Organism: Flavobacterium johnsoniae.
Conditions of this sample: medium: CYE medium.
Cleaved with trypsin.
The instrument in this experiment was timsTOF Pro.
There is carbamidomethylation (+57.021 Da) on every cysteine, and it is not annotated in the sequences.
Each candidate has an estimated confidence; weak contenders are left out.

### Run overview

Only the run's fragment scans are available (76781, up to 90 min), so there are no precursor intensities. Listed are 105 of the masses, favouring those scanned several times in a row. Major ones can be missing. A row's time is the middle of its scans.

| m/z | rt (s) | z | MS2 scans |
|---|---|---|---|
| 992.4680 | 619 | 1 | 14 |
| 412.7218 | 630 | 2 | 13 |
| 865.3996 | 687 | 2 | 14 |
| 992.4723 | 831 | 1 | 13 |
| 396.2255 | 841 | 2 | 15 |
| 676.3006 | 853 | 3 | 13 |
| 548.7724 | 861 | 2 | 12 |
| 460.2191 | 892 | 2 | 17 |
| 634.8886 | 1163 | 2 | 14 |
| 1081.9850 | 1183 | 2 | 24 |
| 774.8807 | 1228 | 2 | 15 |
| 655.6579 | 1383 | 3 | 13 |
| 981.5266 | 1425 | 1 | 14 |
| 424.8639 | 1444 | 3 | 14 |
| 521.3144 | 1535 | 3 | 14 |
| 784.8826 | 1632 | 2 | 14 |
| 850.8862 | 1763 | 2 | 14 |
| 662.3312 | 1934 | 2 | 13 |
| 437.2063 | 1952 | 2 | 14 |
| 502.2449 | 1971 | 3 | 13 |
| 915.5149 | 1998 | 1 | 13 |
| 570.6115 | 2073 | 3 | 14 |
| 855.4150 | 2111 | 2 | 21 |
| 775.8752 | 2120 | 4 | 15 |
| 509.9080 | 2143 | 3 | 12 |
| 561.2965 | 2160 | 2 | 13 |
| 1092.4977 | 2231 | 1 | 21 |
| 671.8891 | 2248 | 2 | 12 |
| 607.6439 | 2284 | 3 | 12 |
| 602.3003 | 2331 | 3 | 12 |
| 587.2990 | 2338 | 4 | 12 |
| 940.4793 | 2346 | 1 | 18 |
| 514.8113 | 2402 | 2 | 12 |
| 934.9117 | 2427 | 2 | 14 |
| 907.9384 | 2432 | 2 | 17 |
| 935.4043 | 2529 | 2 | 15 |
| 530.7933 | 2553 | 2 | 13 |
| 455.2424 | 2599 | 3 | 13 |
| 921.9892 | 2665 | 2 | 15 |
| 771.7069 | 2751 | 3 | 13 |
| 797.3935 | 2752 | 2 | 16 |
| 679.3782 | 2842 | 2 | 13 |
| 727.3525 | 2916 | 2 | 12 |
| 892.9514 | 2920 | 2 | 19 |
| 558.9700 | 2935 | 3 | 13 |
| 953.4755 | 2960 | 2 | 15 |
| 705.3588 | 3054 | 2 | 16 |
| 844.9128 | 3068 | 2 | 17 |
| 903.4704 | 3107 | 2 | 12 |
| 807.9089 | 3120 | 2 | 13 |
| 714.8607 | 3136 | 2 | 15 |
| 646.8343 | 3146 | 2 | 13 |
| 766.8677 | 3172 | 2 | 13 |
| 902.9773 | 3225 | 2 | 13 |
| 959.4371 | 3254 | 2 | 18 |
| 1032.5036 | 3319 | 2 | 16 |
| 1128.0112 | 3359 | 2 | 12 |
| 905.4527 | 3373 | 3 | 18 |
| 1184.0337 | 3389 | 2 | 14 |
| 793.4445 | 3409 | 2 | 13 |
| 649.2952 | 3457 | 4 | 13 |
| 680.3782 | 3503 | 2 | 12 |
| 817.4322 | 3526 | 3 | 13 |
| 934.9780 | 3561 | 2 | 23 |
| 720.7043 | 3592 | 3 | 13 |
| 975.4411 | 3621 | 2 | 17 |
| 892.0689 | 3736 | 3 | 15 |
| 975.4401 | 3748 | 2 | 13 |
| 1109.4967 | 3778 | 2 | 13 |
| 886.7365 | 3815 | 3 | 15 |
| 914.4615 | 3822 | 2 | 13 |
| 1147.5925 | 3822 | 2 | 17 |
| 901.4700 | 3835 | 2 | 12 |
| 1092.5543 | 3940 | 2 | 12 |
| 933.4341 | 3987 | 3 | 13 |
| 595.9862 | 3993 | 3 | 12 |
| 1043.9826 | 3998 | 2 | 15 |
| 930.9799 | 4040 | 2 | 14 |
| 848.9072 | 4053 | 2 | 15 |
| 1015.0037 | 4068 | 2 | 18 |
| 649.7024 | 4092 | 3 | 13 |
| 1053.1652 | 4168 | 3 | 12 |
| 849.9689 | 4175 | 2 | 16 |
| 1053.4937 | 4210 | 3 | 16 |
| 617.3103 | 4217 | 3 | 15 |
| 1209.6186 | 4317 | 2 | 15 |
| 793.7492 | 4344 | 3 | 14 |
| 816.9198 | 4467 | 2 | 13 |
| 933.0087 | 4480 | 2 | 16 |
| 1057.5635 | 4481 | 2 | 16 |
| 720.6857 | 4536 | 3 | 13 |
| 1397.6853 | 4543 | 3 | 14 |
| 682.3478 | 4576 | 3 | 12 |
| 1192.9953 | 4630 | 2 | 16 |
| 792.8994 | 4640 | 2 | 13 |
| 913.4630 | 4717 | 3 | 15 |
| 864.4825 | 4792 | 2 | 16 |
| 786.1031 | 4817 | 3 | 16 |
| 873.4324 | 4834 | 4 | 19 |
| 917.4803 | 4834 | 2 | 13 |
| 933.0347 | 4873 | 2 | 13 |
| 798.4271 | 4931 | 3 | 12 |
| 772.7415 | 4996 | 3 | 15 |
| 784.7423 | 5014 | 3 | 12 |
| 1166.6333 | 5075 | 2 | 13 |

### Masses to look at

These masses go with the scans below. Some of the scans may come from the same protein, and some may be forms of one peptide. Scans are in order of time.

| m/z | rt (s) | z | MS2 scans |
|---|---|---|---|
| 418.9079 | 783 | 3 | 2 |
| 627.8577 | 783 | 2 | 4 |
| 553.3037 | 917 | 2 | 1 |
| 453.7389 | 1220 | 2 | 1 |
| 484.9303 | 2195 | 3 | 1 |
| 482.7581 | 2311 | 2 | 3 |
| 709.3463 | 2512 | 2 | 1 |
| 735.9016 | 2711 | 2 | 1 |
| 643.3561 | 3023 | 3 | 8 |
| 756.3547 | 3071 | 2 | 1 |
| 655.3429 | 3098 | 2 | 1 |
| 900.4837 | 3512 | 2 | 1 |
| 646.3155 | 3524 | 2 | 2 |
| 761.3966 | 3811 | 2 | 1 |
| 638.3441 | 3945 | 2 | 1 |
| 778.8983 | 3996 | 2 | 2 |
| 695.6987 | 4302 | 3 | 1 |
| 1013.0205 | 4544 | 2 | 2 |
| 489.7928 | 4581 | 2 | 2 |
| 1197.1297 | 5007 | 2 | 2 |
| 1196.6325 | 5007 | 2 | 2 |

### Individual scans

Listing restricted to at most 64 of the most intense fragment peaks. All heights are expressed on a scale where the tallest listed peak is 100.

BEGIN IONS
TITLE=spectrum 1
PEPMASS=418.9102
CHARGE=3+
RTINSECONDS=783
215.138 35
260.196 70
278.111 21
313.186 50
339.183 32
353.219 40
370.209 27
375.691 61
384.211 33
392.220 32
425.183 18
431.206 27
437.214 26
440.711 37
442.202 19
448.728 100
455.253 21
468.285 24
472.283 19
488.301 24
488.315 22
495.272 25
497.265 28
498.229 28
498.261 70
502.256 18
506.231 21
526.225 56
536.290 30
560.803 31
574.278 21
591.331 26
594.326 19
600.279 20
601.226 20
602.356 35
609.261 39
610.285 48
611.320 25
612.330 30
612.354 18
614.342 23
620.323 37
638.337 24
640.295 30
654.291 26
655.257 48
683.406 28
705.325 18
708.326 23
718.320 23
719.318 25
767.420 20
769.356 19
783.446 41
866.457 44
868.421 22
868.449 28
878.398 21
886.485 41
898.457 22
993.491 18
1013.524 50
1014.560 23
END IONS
Peak identities: 260.196 = y2+ +LK | 488.301 = y4+ +EV | 313.186 = y5++ +H | 783.446 = y7+ +TG | 392.220 = y7++ | 1013.524 = y9+ +ET | 472.283 = b4+ | 384.211 = b7++ +TGH | 448.728 = b8++ +E | 498.261 = b9++ +V | 866.457 = y8-H2O+ | 353.219 = b3-H2O+ | 455.253 = b4-NH3+ | 612.330 = b6-H2O+ | 375.691 = b7-NH3++
Top hit: KLETTGHEVLK [90%]
Protein: Dihydrolipoyl dehydrogenase (SAMN05444388_102205, A0A1M5IQ39)

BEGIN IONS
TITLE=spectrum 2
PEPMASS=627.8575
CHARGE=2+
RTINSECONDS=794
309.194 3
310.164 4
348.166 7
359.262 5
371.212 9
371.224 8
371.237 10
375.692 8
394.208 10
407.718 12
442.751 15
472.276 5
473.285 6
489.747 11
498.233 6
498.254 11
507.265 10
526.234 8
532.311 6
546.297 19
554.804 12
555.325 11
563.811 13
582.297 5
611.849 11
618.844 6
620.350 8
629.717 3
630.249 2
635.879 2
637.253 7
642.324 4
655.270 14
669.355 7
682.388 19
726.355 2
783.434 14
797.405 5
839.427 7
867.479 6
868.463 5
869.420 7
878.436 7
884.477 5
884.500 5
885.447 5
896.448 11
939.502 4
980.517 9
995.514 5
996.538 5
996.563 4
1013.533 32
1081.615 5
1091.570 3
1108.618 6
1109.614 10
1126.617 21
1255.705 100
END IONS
Same neutral mass as scan 1, at another charge and at about the same time. Shared peaks include scan 1's b4+, b9++, y7+ and y9+.
Peak identities: 359.262 = y3+ +VLK | 682.388 = y6+ +GHE | 783.434 = y7+ +T | 884.477 = y8+ +T | 442.751 = y8++ | 1013.533 = y9+ +E | 507.265 = y9++ | 1126.617 = y10+ +L | 563.811 = y10++ | 371.224 = b3+ +KLE | 472.276 = b4+ +T | 896.448 = b8+ | 995.514 = b9+ +V | 498.254 = b9++ | 1108.618 = b10+ +L | 554.804 = b10++ | 375.692 = b7-NH3++ | 878.436 = b8-H2O+ | 489.747 = b9-NH3++ | 1091.570 = b10-NH3+ | 546.297 = b10-NH3++ | 618.844 = precursor-H2O++
Top hit: KLETTGHEVLK [99%]
Protein: Dihydrolipoyl dehydrogenase (SAMN05444388_102205, A0A1M5IQ39)

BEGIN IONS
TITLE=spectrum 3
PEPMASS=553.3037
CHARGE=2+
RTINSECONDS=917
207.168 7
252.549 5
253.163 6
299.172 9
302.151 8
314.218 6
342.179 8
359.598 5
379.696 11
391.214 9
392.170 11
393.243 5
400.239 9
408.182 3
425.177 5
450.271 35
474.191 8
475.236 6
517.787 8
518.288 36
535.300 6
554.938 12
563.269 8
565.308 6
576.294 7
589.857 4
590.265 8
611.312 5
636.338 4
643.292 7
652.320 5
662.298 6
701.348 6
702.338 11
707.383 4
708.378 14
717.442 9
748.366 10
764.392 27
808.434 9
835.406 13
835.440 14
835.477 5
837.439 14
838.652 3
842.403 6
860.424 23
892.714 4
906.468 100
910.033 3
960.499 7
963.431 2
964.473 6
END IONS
Peak identities: 393.243 = y3+ +FVK | 450.271 = y4+ +G | 565.308 = y5+ +D | 636.338 = y6+ +A | 707.383 = y7+ +A | 764.392 = y8+ +G | 835.440 = y9+ +A | 906.468 = y10+ +A | 517.787 = y11++ +K | 860.424 = b10+ | 253.163 = b3-H2O+ | 842.403 = b10-H2O+
Top hit: AKAAGAADGFVK [99%]
Protein: Dihydrolipoyl dehydrogenase (SAMN05444388_102205, A0A1M5IQ39)

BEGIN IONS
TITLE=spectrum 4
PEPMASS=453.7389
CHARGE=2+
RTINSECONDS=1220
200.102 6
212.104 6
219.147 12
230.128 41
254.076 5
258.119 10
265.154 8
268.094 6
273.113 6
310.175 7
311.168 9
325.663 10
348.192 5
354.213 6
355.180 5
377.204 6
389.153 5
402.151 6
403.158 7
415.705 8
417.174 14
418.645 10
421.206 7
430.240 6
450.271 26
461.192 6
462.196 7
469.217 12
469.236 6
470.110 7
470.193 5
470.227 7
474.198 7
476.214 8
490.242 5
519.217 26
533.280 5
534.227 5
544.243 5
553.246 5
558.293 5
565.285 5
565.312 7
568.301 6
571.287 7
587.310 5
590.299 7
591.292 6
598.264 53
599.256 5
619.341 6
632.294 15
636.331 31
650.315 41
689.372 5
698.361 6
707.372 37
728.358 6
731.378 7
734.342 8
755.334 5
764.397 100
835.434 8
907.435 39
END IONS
Against scan 3, this peptide measures about 199.13 Da lighter. Shared peaks include that scan's y4+, y6+, y7+, y8+ and y9+.
Peak identities: 450.271 = y4+ | 636.331 = y6+ +AD | 707.372 = y7+ +A | 764.397 = y8+ +G | 835.434 = y9+ +A | 200.102 = b3+ +AAG | 689.372 = y7-H2O+
Top hit: AAGAADGFVK [99%]
Protein: Dihydrolipoyl dehydrogenase (SAMN05444388_102205, A0A1M5IQ39)

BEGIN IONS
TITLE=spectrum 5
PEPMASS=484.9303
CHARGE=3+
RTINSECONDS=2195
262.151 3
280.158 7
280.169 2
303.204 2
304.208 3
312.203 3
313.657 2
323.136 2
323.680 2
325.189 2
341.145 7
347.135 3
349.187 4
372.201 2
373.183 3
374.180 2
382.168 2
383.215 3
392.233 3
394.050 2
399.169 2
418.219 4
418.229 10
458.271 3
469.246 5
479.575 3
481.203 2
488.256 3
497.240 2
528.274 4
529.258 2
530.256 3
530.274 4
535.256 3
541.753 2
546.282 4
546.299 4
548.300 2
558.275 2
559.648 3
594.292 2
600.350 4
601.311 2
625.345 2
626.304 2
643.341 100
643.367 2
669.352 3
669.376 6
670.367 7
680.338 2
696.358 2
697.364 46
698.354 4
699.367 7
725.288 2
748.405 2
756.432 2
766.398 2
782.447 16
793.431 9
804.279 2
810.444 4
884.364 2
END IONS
Peak identities: 303.204 = y3+ +GVK | 418.229 = y4+ +D | 546.282 = y5+ +Q | 643.341 = y6+ +P | 756.432 = y7+ +L | 373.183 = b3+ +SRE | 697.364 = b6+ +LPN | 349.187 = b6++ | 810.444 = b7+ +L | 528.274 = y5-H2O+ | 529.258 = y5-NH3+ | 626.304 = y6-NH3+ | 313.657 = y6-NH3++ | 469.246 = b4-NH3+ | 680.338 = b6-NH3+ | 793.431 = b7-NH3+ | 782.447 = a7+ | 325.189 = internal-LPN | 341.145 = internal-PQD
Top hit: SRELPNLPQDGVK [99%]
Protein: Dihydrolipoyl dehydrogenase (SAMN05444388_102205, A0A1M5IQ39)

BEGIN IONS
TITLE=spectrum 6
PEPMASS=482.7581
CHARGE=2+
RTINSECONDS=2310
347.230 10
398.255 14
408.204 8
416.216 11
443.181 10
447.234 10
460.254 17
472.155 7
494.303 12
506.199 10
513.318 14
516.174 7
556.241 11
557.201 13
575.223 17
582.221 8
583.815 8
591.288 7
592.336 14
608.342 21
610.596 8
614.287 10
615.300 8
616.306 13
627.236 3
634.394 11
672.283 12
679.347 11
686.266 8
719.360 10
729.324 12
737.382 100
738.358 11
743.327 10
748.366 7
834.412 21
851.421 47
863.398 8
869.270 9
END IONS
Peak identities: 347.230 = y3+ +SLK | 494.303 = y4+ +F | 608.342 = y5+ +N | 737.382 = y6+ +E | 851.421 = y7+ +N | 719.360 = y6-H2O+ | 834.412 = y7-NH3+
Top hit: INENFSLK [99%]
Protein: TonB-dependent receptor (Fjoh_0249, A5FND5)

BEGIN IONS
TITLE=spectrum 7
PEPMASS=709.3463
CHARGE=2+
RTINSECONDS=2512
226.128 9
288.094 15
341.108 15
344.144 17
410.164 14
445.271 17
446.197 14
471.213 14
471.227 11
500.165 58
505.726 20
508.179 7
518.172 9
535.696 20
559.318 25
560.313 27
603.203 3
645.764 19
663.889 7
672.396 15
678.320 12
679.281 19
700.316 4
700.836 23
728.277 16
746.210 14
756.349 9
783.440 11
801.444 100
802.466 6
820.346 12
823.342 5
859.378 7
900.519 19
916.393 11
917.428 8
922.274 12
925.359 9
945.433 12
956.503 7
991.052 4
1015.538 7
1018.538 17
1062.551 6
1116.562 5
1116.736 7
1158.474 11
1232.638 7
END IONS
Peak identities: 445.271 = y4+ | 559.318 = y5+ +N | 672.396 = y6+ +I | 801.444 = y7+ +E | 900.519 = y8+ +V | 1015.538 = y9+ +D | 518.172 = b5+ | 859.378 = b8+ +VEI | 1158.474 = b11+ +NNA | 783.440 = y7-H2O+ | 500.165 = b5-H2O+ | 728.277 = b7-H2O+ | 700.836 = precursor-NH3++ | 344.144 = internal-DVE
Top hit: EGDTDVEINNALK [99%]
Protein: Beta-1,3-glucanase-like protein (Fjoh_0200, A5FNI7)

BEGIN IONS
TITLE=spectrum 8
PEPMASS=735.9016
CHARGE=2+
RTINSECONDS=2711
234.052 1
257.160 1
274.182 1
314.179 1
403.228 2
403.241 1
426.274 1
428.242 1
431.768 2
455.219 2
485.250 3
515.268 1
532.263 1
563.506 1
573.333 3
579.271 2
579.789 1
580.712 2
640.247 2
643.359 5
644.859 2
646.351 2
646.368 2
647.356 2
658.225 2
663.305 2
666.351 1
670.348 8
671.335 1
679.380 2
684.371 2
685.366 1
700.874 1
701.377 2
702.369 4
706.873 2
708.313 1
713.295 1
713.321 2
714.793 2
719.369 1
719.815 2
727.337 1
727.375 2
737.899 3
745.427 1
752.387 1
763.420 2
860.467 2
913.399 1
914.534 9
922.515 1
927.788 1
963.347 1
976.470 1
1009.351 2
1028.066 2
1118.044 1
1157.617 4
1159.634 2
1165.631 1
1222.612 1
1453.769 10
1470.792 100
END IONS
Peak identities: 274.182 = y2+ +VR | 403.228 = y3+ +E | 573.333 = y5+ +AV | 702.369 = y6+ +E | 914.534 = y8+ +LV | 1157.617 = y10+ +NE | 643.359 = y11++ +K | 314.179 = b3+ +NAK | 670.348 = b6+ +NEL | 485.250 = b9++ +VEA | 257.160 = y2-NH3+ | 684.371 = y6-H2O+ | 752.387 = b7-NH3+ | 727.375 = precursor-NH3++ | 1470.792 = precursor+
Top hit: NAKNELVEAVEVR [99%]
Protein: DNA primase (SAMN05444388_11544, A0A1M5UYX1)

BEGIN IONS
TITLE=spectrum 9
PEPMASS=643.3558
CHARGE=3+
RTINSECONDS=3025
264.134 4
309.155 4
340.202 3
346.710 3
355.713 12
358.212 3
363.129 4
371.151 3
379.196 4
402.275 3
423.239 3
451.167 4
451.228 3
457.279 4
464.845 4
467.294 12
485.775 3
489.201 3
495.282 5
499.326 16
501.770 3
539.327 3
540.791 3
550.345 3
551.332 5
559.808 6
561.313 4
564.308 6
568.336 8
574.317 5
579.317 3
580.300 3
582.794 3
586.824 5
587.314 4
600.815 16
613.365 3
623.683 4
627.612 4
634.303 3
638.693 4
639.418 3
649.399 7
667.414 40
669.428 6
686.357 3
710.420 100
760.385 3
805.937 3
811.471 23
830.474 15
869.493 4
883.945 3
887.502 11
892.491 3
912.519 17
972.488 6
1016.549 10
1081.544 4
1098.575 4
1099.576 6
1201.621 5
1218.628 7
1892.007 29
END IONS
Peak identities: 402.275 = y4+ | 499.326 = y5+ +P | 613.365 = y6+ +N | 710.420 = y7+ +P | 355.713 = y7++ | 811.471 = y8+ +T | 912.519 = y9+ +T | 1098.575 = y11+ +GE | 467.294 = b4+ | 568.336 = b5+ +T | 667.414 = b6+ +V | 830.474 = b7+ +Y | 887.502 = b8+ +G | 1016.549 = b9+ +E | 1218.628 = b11+ +TT | 1081.544 = y11-NH3+ | 540.791 = y11-H2O++ | 550.345 = b5-H2O+ | 649.399 = b6-H2O+ | 869.493 = b8-H2O+ | 1099.576 = b10-H2O+ | 1201.621 = b11-NH3+ | 600.815 = b11-H2O++ | 639.418 = a6+ | 309.155 = internal-PNP | 451.228 = internal-PNPAA
Top hit: KQPITVYGETTPNPAALK [99%]
Protein: Fe-S cluster biogenesis protein NfuA, 4Fe-4S-binding domain (SAMN05444388_101237, A0A1M5G3D3)

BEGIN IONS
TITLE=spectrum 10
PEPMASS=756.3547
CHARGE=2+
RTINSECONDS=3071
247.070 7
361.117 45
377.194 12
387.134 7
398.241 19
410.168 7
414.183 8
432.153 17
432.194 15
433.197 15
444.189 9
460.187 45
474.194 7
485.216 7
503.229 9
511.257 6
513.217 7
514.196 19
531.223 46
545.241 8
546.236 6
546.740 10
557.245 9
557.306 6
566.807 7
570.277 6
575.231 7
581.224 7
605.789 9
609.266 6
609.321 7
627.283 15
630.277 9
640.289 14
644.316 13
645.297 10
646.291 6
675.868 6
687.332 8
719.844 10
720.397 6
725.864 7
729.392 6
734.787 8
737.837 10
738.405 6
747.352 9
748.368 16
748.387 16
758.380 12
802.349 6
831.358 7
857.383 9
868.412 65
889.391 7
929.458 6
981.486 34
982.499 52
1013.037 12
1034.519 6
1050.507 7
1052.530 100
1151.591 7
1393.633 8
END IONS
Peak identities: 640.289 = y5+ | 868.412 = y7+ +ID | 981.486 = y8+ +I | 1052.530 = y9+ +A | 1151.591 = y10+ +V | 247.070 = b2+ +MD | 361.117 = b3+ +N | 460.187 = b4+ +V | 531.223 = b5+ +A | 644.316 = b6+ +I | 1034.519 = y9-H2O+ | 513.217 = b5-H2O+ | 514.196 = b5-NH3+ | 627.283 = b6-NH3+ | 432.194 = a4+ | 503.229 = a5+ | 747.352 = precursor-H2O++ | 398.241 = internal-NVAI
Top hit: MDNVAIIDSENYK [99%]
Protein: TonB-dependent receptor (Fjoh_0249, A5FND5)

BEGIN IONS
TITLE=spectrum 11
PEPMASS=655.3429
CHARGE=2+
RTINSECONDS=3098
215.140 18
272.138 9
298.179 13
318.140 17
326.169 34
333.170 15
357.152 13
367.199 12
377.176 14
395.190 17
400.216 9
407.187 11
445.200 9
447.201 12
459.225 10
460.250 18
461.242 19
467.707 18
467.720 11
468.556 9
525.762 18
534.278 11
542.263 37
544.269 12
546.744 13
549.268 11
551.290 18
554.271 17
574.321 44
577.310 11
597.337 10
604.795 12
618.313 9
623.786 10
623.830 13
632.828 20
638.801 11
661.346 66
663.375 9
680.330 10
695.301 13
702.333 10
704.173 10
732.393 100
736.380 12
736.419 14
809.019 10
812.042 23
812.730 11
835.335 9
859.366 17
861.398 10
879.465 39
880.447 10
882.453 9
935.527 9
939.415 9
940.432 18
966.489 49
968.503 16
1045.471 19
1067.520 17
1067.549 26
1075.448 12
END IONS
Peak identities: 461.242 = y4+ | 574.321 = y5+ +L | 661.346 = y6+ +S | 732.393 = y7+ +A | 879.465 = y8+ +F | 966.489 = y9+ +S | 1067.549 = y10+ +T | 534.278 = y10++ | 525.762 = y10-NH3++ | 326.169 = b3-H2O+ | 215.140 = a2+
Top hit: EITSFASLQEGK [90%]
Protein: DNA polymerase-3 subunit epsilon (SAMN05444388_104127, A0A1M5MCA9)

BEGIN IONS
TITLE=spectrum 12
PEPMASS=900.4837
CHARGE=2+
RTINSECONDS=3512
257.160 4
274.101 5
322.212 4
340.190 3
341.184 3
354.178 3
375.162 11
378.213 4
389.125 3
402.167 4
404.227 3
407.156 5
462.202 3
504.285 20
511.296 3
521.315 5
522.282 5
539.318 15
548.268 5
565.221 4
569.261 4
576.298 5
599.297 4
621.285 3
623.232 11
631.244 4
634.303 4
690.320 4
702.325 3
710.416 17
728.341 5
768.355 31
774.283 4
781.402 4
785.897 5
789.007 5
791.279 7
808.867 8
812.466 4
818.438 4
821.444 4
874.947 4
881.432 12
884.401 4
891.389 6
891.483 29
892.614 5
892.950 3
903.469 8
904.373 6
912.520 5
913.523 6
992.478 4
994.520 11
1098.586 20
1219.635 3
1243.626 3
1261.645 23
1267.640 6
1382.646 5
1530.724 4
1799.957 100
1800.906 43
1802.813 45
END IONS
Against scan 9, this peptide measures about 128.09 Da lighter. Shared peaks include that scan's y7+, y9+ and y11+. Shifted by that mass: scan 9's b6+ to 539.318 (b5+ here).
Peak identities: 710.416 = y7+ | 912.520 = y9+ +TT | 1098.586 = y11+ +GE | 1261.645 = y12+ +Y | 539.318 = b5+ | 1243.626 = y12-H2O+ | 521.315 = b5-H2O+ | 522.282 = b5-NH3+ | 891.483 = precursor-H2O++ | 1799.957 = precursor+ | 354.178 = internal-NPAA | 913.523 = y9+ isotope
Top hit: QPITVYGETTPNPAALK [90%]
Protein: Fe-S cluster biogenesis protein NfuA, 4Fe-4S-binding domain (SAMN05444388_101237, A0A1M5G3D3)

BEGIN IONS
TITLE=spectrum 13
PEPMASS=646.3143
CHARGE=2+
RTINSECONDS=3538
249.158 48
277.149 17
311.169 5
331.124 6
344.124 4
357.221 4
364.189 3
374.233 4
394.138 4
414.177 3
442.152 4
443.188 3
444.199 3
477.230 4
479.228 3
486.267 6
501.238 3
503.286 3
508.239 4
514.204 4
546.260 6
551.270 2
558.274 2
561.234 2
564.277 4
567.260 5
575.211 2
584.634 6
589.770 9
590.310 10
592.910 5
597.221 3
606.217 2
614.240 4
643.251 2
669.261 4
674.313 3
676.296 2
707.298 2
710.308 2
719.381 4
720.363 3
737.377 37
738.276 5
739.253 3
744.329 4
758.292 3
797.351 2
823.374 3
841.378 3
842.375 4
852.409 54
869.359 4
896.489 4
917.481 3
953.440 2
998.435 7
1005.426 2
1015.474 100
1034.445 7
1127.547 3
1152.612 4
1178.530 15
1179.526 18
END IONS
Peak identities: 374.233 = y3+ +NLK | 503.286 = y4+ +E | 590.310 = y5+ +S | 737.377 = y6+ +F | 852.409 = y7+ +D | 1015.474 = y8+ +Y | 508.239 = y8++ | 1178.530 = y9+ +Y | 589.770 = y9++ | 719.381 = y6-H2O+ | 720.363 = y6-NH3+ | 998.435 = y8-NH3+ | 249.158 = a2+ | 331.124 = internal-SEN | 1179.526 = y9+ isotope
Top hit: IYYDFSENLK [99%]
Protein: TonB-dependent receptor (Fjoh_0249, A5FND5)

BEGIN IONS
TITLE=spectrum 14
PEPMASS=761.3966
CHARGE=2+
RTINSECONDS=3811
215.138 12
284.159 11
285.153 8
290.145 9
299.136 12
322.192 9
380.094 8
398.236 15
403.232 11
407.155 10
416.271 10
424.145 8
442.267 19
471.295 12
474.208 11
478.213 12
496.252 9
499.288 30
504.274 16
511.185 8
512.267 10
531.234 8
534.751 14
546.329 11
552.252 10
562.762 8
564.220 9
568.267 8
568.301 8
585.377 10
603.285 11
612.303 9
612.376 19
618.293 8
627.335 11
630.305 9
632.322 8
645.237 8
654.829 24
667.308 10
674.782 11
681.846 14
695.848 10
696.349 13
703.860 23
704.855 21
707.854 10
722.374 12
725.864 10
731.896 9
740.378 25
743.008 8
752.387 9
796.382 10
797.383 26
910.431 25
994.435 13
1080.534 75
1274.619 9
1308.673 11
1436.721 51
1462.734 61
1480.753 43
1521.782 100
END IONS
Peak identities: 290.145 = y2+ +DR | 403.232 = y3+ +L | 504.274 = y4+ +T | 796.382 = y6+ +YE | 910.431 = y7+ +N | 512.267 = y8++ +L | 1080.534 = y9+ +G | 704.855 = y13++ | 215.138 = b2+ +LT | 442.267 = b5+ +GGL | 499.288 = b6+ +G | 612.376 = b7+ +L | 695.848 = y13-H2O++ | 696.349 = y13-NH3++ | 471.295 = a6+ | 752.387 = precursor-H2O++ | 407.155 = internal-NYE
Top hit: LTGGLGLNYETLDR [99%]
Protein: TonB-dependent receptor (Fjoh_0249, A5FND5)

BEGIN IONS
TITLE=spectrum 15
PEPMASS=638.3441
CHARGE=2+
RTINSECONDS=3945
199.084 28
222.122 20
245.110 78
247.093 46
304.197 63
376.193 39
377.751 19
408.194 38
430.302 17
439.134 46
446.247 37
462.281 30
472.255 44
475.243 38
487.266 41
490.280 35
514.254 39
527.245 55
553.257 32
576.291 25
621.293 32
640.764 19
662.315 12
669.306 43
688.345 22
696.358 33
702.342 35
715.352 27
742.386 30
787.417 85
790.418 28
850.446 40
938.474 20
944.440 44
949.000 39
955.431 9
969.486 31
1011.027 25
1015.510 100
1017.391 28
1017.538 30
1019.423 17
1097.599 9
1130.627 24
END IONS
Peak identities: 446.247 = y4+ | 688.345 = y6+ +NQ | 787.417 = y7+ +V | 1015.510 = y9+ +DI | 376.193 = b3+ +FLD | 944.440 = b8-NH3+
Top hit: FLDIVNQMPAK [99%]
Protein: DNA polymerase-3 subunit epsilon (SAMN05444388_104127, A0A1M5MCA9)

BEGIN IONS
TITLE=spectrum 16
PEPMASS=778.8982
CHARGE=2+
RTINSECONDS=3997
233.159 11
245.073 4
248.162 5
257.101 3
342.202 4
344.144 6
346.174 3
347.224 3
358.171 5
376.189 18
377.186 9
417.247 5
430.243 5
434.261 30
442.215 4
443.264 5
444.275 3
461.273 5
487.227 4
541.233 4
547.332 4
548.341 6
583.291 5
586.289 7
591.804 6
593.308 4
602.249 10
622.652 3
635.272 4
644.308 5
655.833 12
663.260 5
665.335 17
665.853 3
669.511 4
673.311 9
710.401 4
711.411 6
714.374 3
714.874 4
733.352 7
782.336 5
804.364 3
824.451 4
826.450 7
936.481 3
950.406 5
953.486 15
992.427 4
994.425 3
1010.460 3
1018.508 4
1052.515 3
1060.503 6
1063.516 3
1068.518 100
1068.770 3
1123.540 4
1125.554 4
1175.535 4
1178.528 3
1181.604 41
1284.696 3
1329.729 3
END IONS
Peak identities: 248.162 = y2+ +TK | 347.224 = y3+ +V | 434.261 = y4+ +S | 710.401 = y6+ +YI | 824.451 = y7+ +N | 953.486 = y8+ +E | 1068.518 = y9+ +D | 1181.604 = y10+ +I | 714.374 = y12++ +VF | 376.189 = b3+ +EVF | 733.352 = b6+ +IDE | 1010.460 = b8+ +NY | 1123.540 = b9+ +I | 936.481 = y8-NH3+ | 655.833 = y11-H2O++ | 358.171 = b3-H2O+ | 586.289 = b5-H2O+ | 992.427 = b8-H2O+ | 714.874 = y12++ isotope
Top hit: EVFIDENYISVTK [99%]
Protein: Fe-S cluster biogenesis protein NfuA, 4Fe-4S-binding domain (SAMN05444388_101237, A0A1M5G3D3)

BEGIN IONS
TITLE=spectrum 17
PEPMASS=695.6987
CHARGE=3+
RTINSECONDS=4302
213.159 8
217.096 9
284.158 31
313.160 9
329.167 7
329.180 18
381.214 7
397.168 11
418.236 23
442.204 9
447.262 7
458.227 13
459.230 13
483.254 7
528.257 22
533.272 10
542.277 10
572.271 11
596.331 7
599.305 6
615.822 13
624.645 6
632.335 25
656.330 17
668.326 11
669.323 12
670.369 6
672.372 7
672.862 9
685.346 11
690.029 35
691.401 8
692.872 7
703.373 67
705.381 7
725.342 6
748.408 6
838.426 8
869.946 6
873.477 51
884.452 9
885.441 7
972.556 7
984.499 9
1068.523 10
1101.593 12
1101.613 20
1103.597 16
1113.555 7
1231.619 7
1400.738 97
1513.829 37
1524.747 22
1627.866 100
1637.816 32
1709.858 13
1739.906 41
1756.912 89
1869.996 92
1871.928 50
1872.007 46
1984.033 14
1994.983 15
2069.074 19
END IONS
Peak identities: 418.236 = y3+ +RDK | 533.272 = y4+ +D | 632.335 = y5+ +V | 703.373 = y6+ +A | 873.477 = y8+ +GI | 972.556 = y9+ +V | 1101.593 = y10+ +E | 615.822 = y11++ +E | 672.372 = y12++ +L | 1400.738 = y13+ +G | 1513.829 = y14+ +I | 1627.866 = y15+ +N | 1756.912 = y16+ +E | 1869.996 = y17+ +I | 1984.033 = y18+ +N | 329.180 = b3+ +TNI | 458.227 = b4+ +E | 572.271 = b5+ +N | 685.346 = b6+ +I | 984.499 = b9+ +GLE | 1113.555 = b10+ +E | 748.408 = y14-H2O++ | 1739.906 = y16-NH3+ | 869.946 = y16-H2O++ | 668.326 = b6-NH3+ | 725.342 = b7-NH3+ | 838.426 = b8-NH3+ | 690.029 = precursor-NH3+++
Top hit: TNIENIGLEEVGIAVDRDK [99%]
Protein: Dihydrolipoyl dehydrogenase (SAMN05444388_102205, A0A1M5IQ39)
Likely also present: VIYAIYNDDDVLMNAVKK (3+), giving 213.159 = b2+ | 447.262 = b4+ | 1524.747 = y13+ | 1637.816 = y14+ | 1871.928 = y16+

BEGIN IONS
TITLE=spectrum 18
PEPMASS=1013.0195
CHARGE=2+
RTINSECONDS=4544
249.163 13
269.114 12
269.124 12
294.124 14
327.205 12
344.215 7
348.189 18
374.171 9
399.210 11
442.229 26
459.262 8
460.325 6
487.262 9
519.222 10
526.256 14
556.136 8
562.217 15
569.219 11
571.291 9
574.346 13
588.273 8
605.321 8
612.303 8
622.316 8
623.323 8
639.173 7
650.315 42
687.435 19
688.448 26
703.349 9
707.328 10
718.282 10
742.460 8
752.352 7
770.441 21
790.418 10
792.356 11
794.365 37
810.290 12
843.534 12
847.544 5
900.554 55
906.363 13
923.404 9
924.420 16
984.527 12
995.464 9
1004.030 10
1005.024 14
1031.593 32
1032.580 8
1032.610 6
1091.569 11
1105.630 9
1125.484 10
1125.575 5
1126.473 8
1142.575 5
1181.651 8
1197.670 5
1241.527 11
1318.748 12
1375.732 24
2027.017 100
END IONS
Peak identities: 574.346 = y5+ | 687.435 = y6+ +I | 843.534 = y8+ +GV | 900.554 = y9+ +G | 1031.593 = y10+ +M | 1375.732 = y14+ | 984.527 = y20++ | 374.171 = b5+ | 650.315 = b7+ +LY | 707.328 = b8+ +G | 794.365 = b9+ +S | 923.404 = b10+ +E | 1125.484 = b12+ +AM | 344.215 = y3-NH3+ | 622.316 = a7+ | 1004.030 = precursor-H2O++ | 327.205 = internal-VIN | 348.189 = internal-ALY
Top hit: GASSALYGSEAMGGVINVITK [98%]
Protein: TonB-dependent receptor (Fjoh_0249, A5FND5)

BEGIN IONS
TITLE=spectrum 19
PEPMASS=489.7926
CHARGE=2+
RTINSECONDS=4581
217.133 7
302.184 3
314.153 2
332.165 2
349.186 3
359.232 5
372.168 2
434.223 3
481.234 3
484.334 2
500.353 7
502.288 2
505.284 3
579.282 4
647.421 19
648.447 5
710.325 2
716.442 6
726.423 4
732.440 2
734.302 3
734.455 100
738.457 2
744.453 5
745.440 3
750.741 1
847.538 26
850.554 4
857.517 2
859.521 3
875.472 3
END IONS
Peak identities: 500.353 = y4+ | 647.421 = y5+ +F | 734.455 = y6+ +S | 847.538 = y7+ +L | 332.165 = b3+ +MLS | 716.442 = y6-H2O+ | 314.153 = b3-H2O+ | 217.133 = a2+
Top hit: MLSFLLVR [99%]
Protein: Membrane protein involved in the export of O-antigen and teichoic acid (SAMN05444388_101884, A0A1M5HJM4)

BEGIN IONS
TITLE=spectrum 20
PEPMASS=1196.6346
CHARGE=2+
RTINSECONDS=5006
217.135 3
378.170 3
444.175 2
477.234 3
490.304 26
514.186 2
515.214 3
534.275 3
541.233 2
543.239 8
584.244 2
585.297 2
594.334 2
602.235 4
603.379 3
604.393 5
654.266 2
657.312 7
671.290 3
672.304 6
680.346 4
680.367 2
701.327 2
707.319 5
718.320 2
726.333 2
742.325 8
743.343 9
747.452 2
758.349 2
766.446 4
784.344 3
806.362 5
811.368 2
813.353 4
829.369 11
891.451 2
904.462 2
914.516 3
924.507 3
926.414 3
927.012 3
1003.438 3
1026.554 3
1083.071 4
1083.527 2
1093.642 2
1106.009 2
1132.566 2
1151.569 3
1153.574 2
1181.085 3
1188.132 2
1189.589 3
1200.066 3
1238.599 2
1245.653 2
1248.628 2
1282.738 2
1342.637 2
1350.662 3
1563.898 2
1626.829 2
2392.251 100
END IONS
Peak identities: 490.304 = y4+ | 603.379 = y5+ +L | 766.446 = y6+ +Y | 1282.738 = y10+ | 1563.898 = y13+ +PLA | 1083.071 = y19++ | 543.239 = b5+ | 671.290 = b6+ +Q | 742.325 = b7+ +A | 829.369 = b8+ +S | 926.414 = b9+ +P | 1238.599 = b12+ +LAQ | 1626.829 = b15+ +QLF | 654.266 = b6-NH3+ | 811.368 = b8-H2O+ | 1188.132 = precursor-NH3++ | 2392.251 = precursor+ | 444.175 = internal-DEAQ
Top hit: NIDEAQASPLAQQLFYLPFVK [99%]
Protein: Fe-S cluster biogenesis protein NfuA, 4Fe-4S-binding domain (SAMN05444388_101237, A0A1M5G3D3)

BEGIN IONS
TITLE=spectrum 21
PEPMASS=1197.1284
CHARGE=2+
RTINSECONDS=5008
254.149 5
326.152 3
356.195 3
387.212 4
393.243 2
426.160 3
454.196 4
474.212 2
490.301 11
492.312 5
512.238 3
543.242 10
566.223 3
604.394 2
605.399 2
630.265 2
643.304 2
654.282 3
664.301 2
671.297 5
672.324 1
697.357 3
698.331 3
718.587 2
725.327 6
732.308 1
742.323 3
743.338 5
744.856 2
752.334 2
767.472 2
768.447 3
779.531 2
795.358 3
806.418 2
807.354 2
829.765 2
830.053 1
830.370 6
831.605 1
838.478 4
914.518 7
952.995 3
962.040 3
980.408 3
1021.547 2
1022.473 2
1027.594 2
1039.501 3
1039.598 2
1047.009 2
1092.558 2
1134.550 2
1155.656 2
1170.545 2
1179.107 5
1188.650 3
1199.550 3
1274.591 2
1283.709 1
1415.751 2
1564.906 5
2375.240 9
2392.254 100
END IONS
Peak identities: 393.243 = y3+ +FVK | 490.301 = y4+ +P | 1155.656 = y9+ | 1283.709 = y10+ +Q | 1564.906 = y13+ +PLA | 543.242 = b5+ | 671.297 = b6+ +Q | 742.323 = b7+ +A | 1039.501 = b10+ +SPL | 952.995 = y17-NH3++ | 454.196 = b4-H2O+ | 654.282 = b6-NH3+ | 1022.473 = b10-NH3+ | 643.304 = a6+
Top hit: NIDEAQASPLAQQ(deam)LFYLPFVK [35%]; alternatively NIDEAQASPLAQ(deam)QLFYLPFVK [5%]; alternatively something unlisted [60%]
The fragments leave the site open.
Protein: Fe-S cluster biogenesis protein NfuA, 4Fe-4S-binding domain (SAMN05444388_101237, A0A1M5G3D3), if the peptide is right

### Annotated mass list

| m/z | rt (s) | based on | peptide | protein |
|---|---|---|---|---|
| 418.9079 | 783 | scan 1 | KLETTGHEVLK | Dihydrolipoyl dehydrogenase (A0A1M5IQ39) |
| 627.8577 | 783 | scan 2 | KLETTGHEVLK | Dihydrolipoyl dehydrogenase (A0A1M5IQ39) |
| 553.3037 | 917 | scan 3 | AKAAGAADGFVK | Dihydrolipoyl dehydrogenase (A0A1M5IQ39) |
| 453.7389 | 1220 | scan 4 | AAGAADGFVK | Dihydrolipoyl dehydrogenase (A0A1M5IQ39) |
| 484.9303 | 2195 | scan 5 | SRELPNLPQDGVK | Dihydrolipoyl dehydrogenase (A0A1M5IQ39) |
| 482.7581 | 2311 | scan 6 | INENFSLK | TonB-dependent receptor (A5FND5) |
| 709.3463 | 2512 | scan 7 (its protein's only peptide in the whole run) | EGDTDVEINNALK | Beta-1,3-glucanase-like protein (A5FNI7) (rests on one peptide) |
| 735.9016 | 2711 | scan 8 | NAKNELVEAVEVR | DNA primase (A0A1M5UYX1) |
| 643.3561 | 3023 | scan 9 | KQPITVYGETTPNPAALK | Fe-S cluster biogenesis protein NfuA, 4Fe-4S-binding domain (A0A1M5G3D3) |
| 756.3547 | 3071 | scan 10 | MDNVAIIDSENYK | TonB-dependent receptor (A5FND5) |
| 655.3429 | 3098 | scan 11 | EITSFASLQEGK | DNA polymerase-3 subunit epsilon (A0A1M5MCA9) |
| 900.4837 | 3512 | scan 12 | QPITVYGETTPNPAALK | Fe-S cluster biogenesis protein NfuA, 4Fe-4S-binding domain (A0A1M5G3D3) |
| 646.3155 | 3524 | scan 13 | IYYDFSENLK | TonB-dependent receptor (A5FND5) |
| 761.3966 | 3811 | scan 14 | LTGGLGLNYETLDR | TonB-dependent receptor (A5FND5) |
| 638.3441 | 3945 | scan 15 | FLDIVNQMPAK | DNA polymerase-3 subunit epsilon (A0A1M5MCA9) |
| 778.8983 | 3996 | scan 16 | EVFIDENYISVTK | Fe-S cluster biogenesis protein NfuA, 4Fe-4S-binding domain (A0A1M5G3D3) |
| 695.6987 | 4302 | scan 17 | TNIENIGLEEVGIAVDRDK | Dihydrolipoyl dehydrogenase (A0A1M5IQ39) |
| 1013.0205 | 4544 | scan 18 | GASSALYGSEAMGGVINVITK | TonB-dependent receptor (A5FND5) |
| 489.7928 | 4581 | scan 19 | MLSFLLVR | Membrane protein involved in the export of O-antigen and teichoic acid (A0A1M5HJM4) |
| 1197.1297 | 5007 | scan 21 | NIDEAQASPLAQQ(deam)LFYLPFVK (only a guess) | Fe-S cluster biogenesis protein NfuA, 4Fe-4S-binding domain (A0A1M5G3D3), if the peptide is right |
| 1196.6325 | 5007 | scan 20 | NIDEAQASPLAQQLFYLPFVK | Fe-S cluster biogenesis protein NfuA, 4Fe-4S-binding domain (A0A1M5G3D3) |

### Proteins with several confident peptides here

- Scans 1, 2, 3, 4, 5 and 17: 5 peptides of Dihydrolipoyl dehydrogenase (SAMN05444388_102205, A0A1M5IQ39). These scans cover residues 145-157, 271-289, 383-394 and 426-436 of its 462 residues.
- Scans 6, 10, 13, 14 and 18: 5 peptides of TonB-dependent receptor (Fjoh_0249, A5FND5). These scans cover residues 137-157, 228-237, 249-261, 333-346 and 400-407 of its 688 residues.
- Scans 9, 12, 16 and 20: 4 peptides of Fe-S cluster biogenesis protein NfuA, 4Fe-4S-binding domain (SAMN05444388_101237, A0A1M5G3D3). These scans cover residues 39-59, 109-126 and 163-175 of its 305 residues. Scan 21 may belong here too.
- Scans 11 and 15: 2 peptides of DNA polymerase-3 subunit epsilon (SAMN05444388_104127, A0A1M5MCA9). These scans cover residues 192-202 and 311-322 of its 459 residues.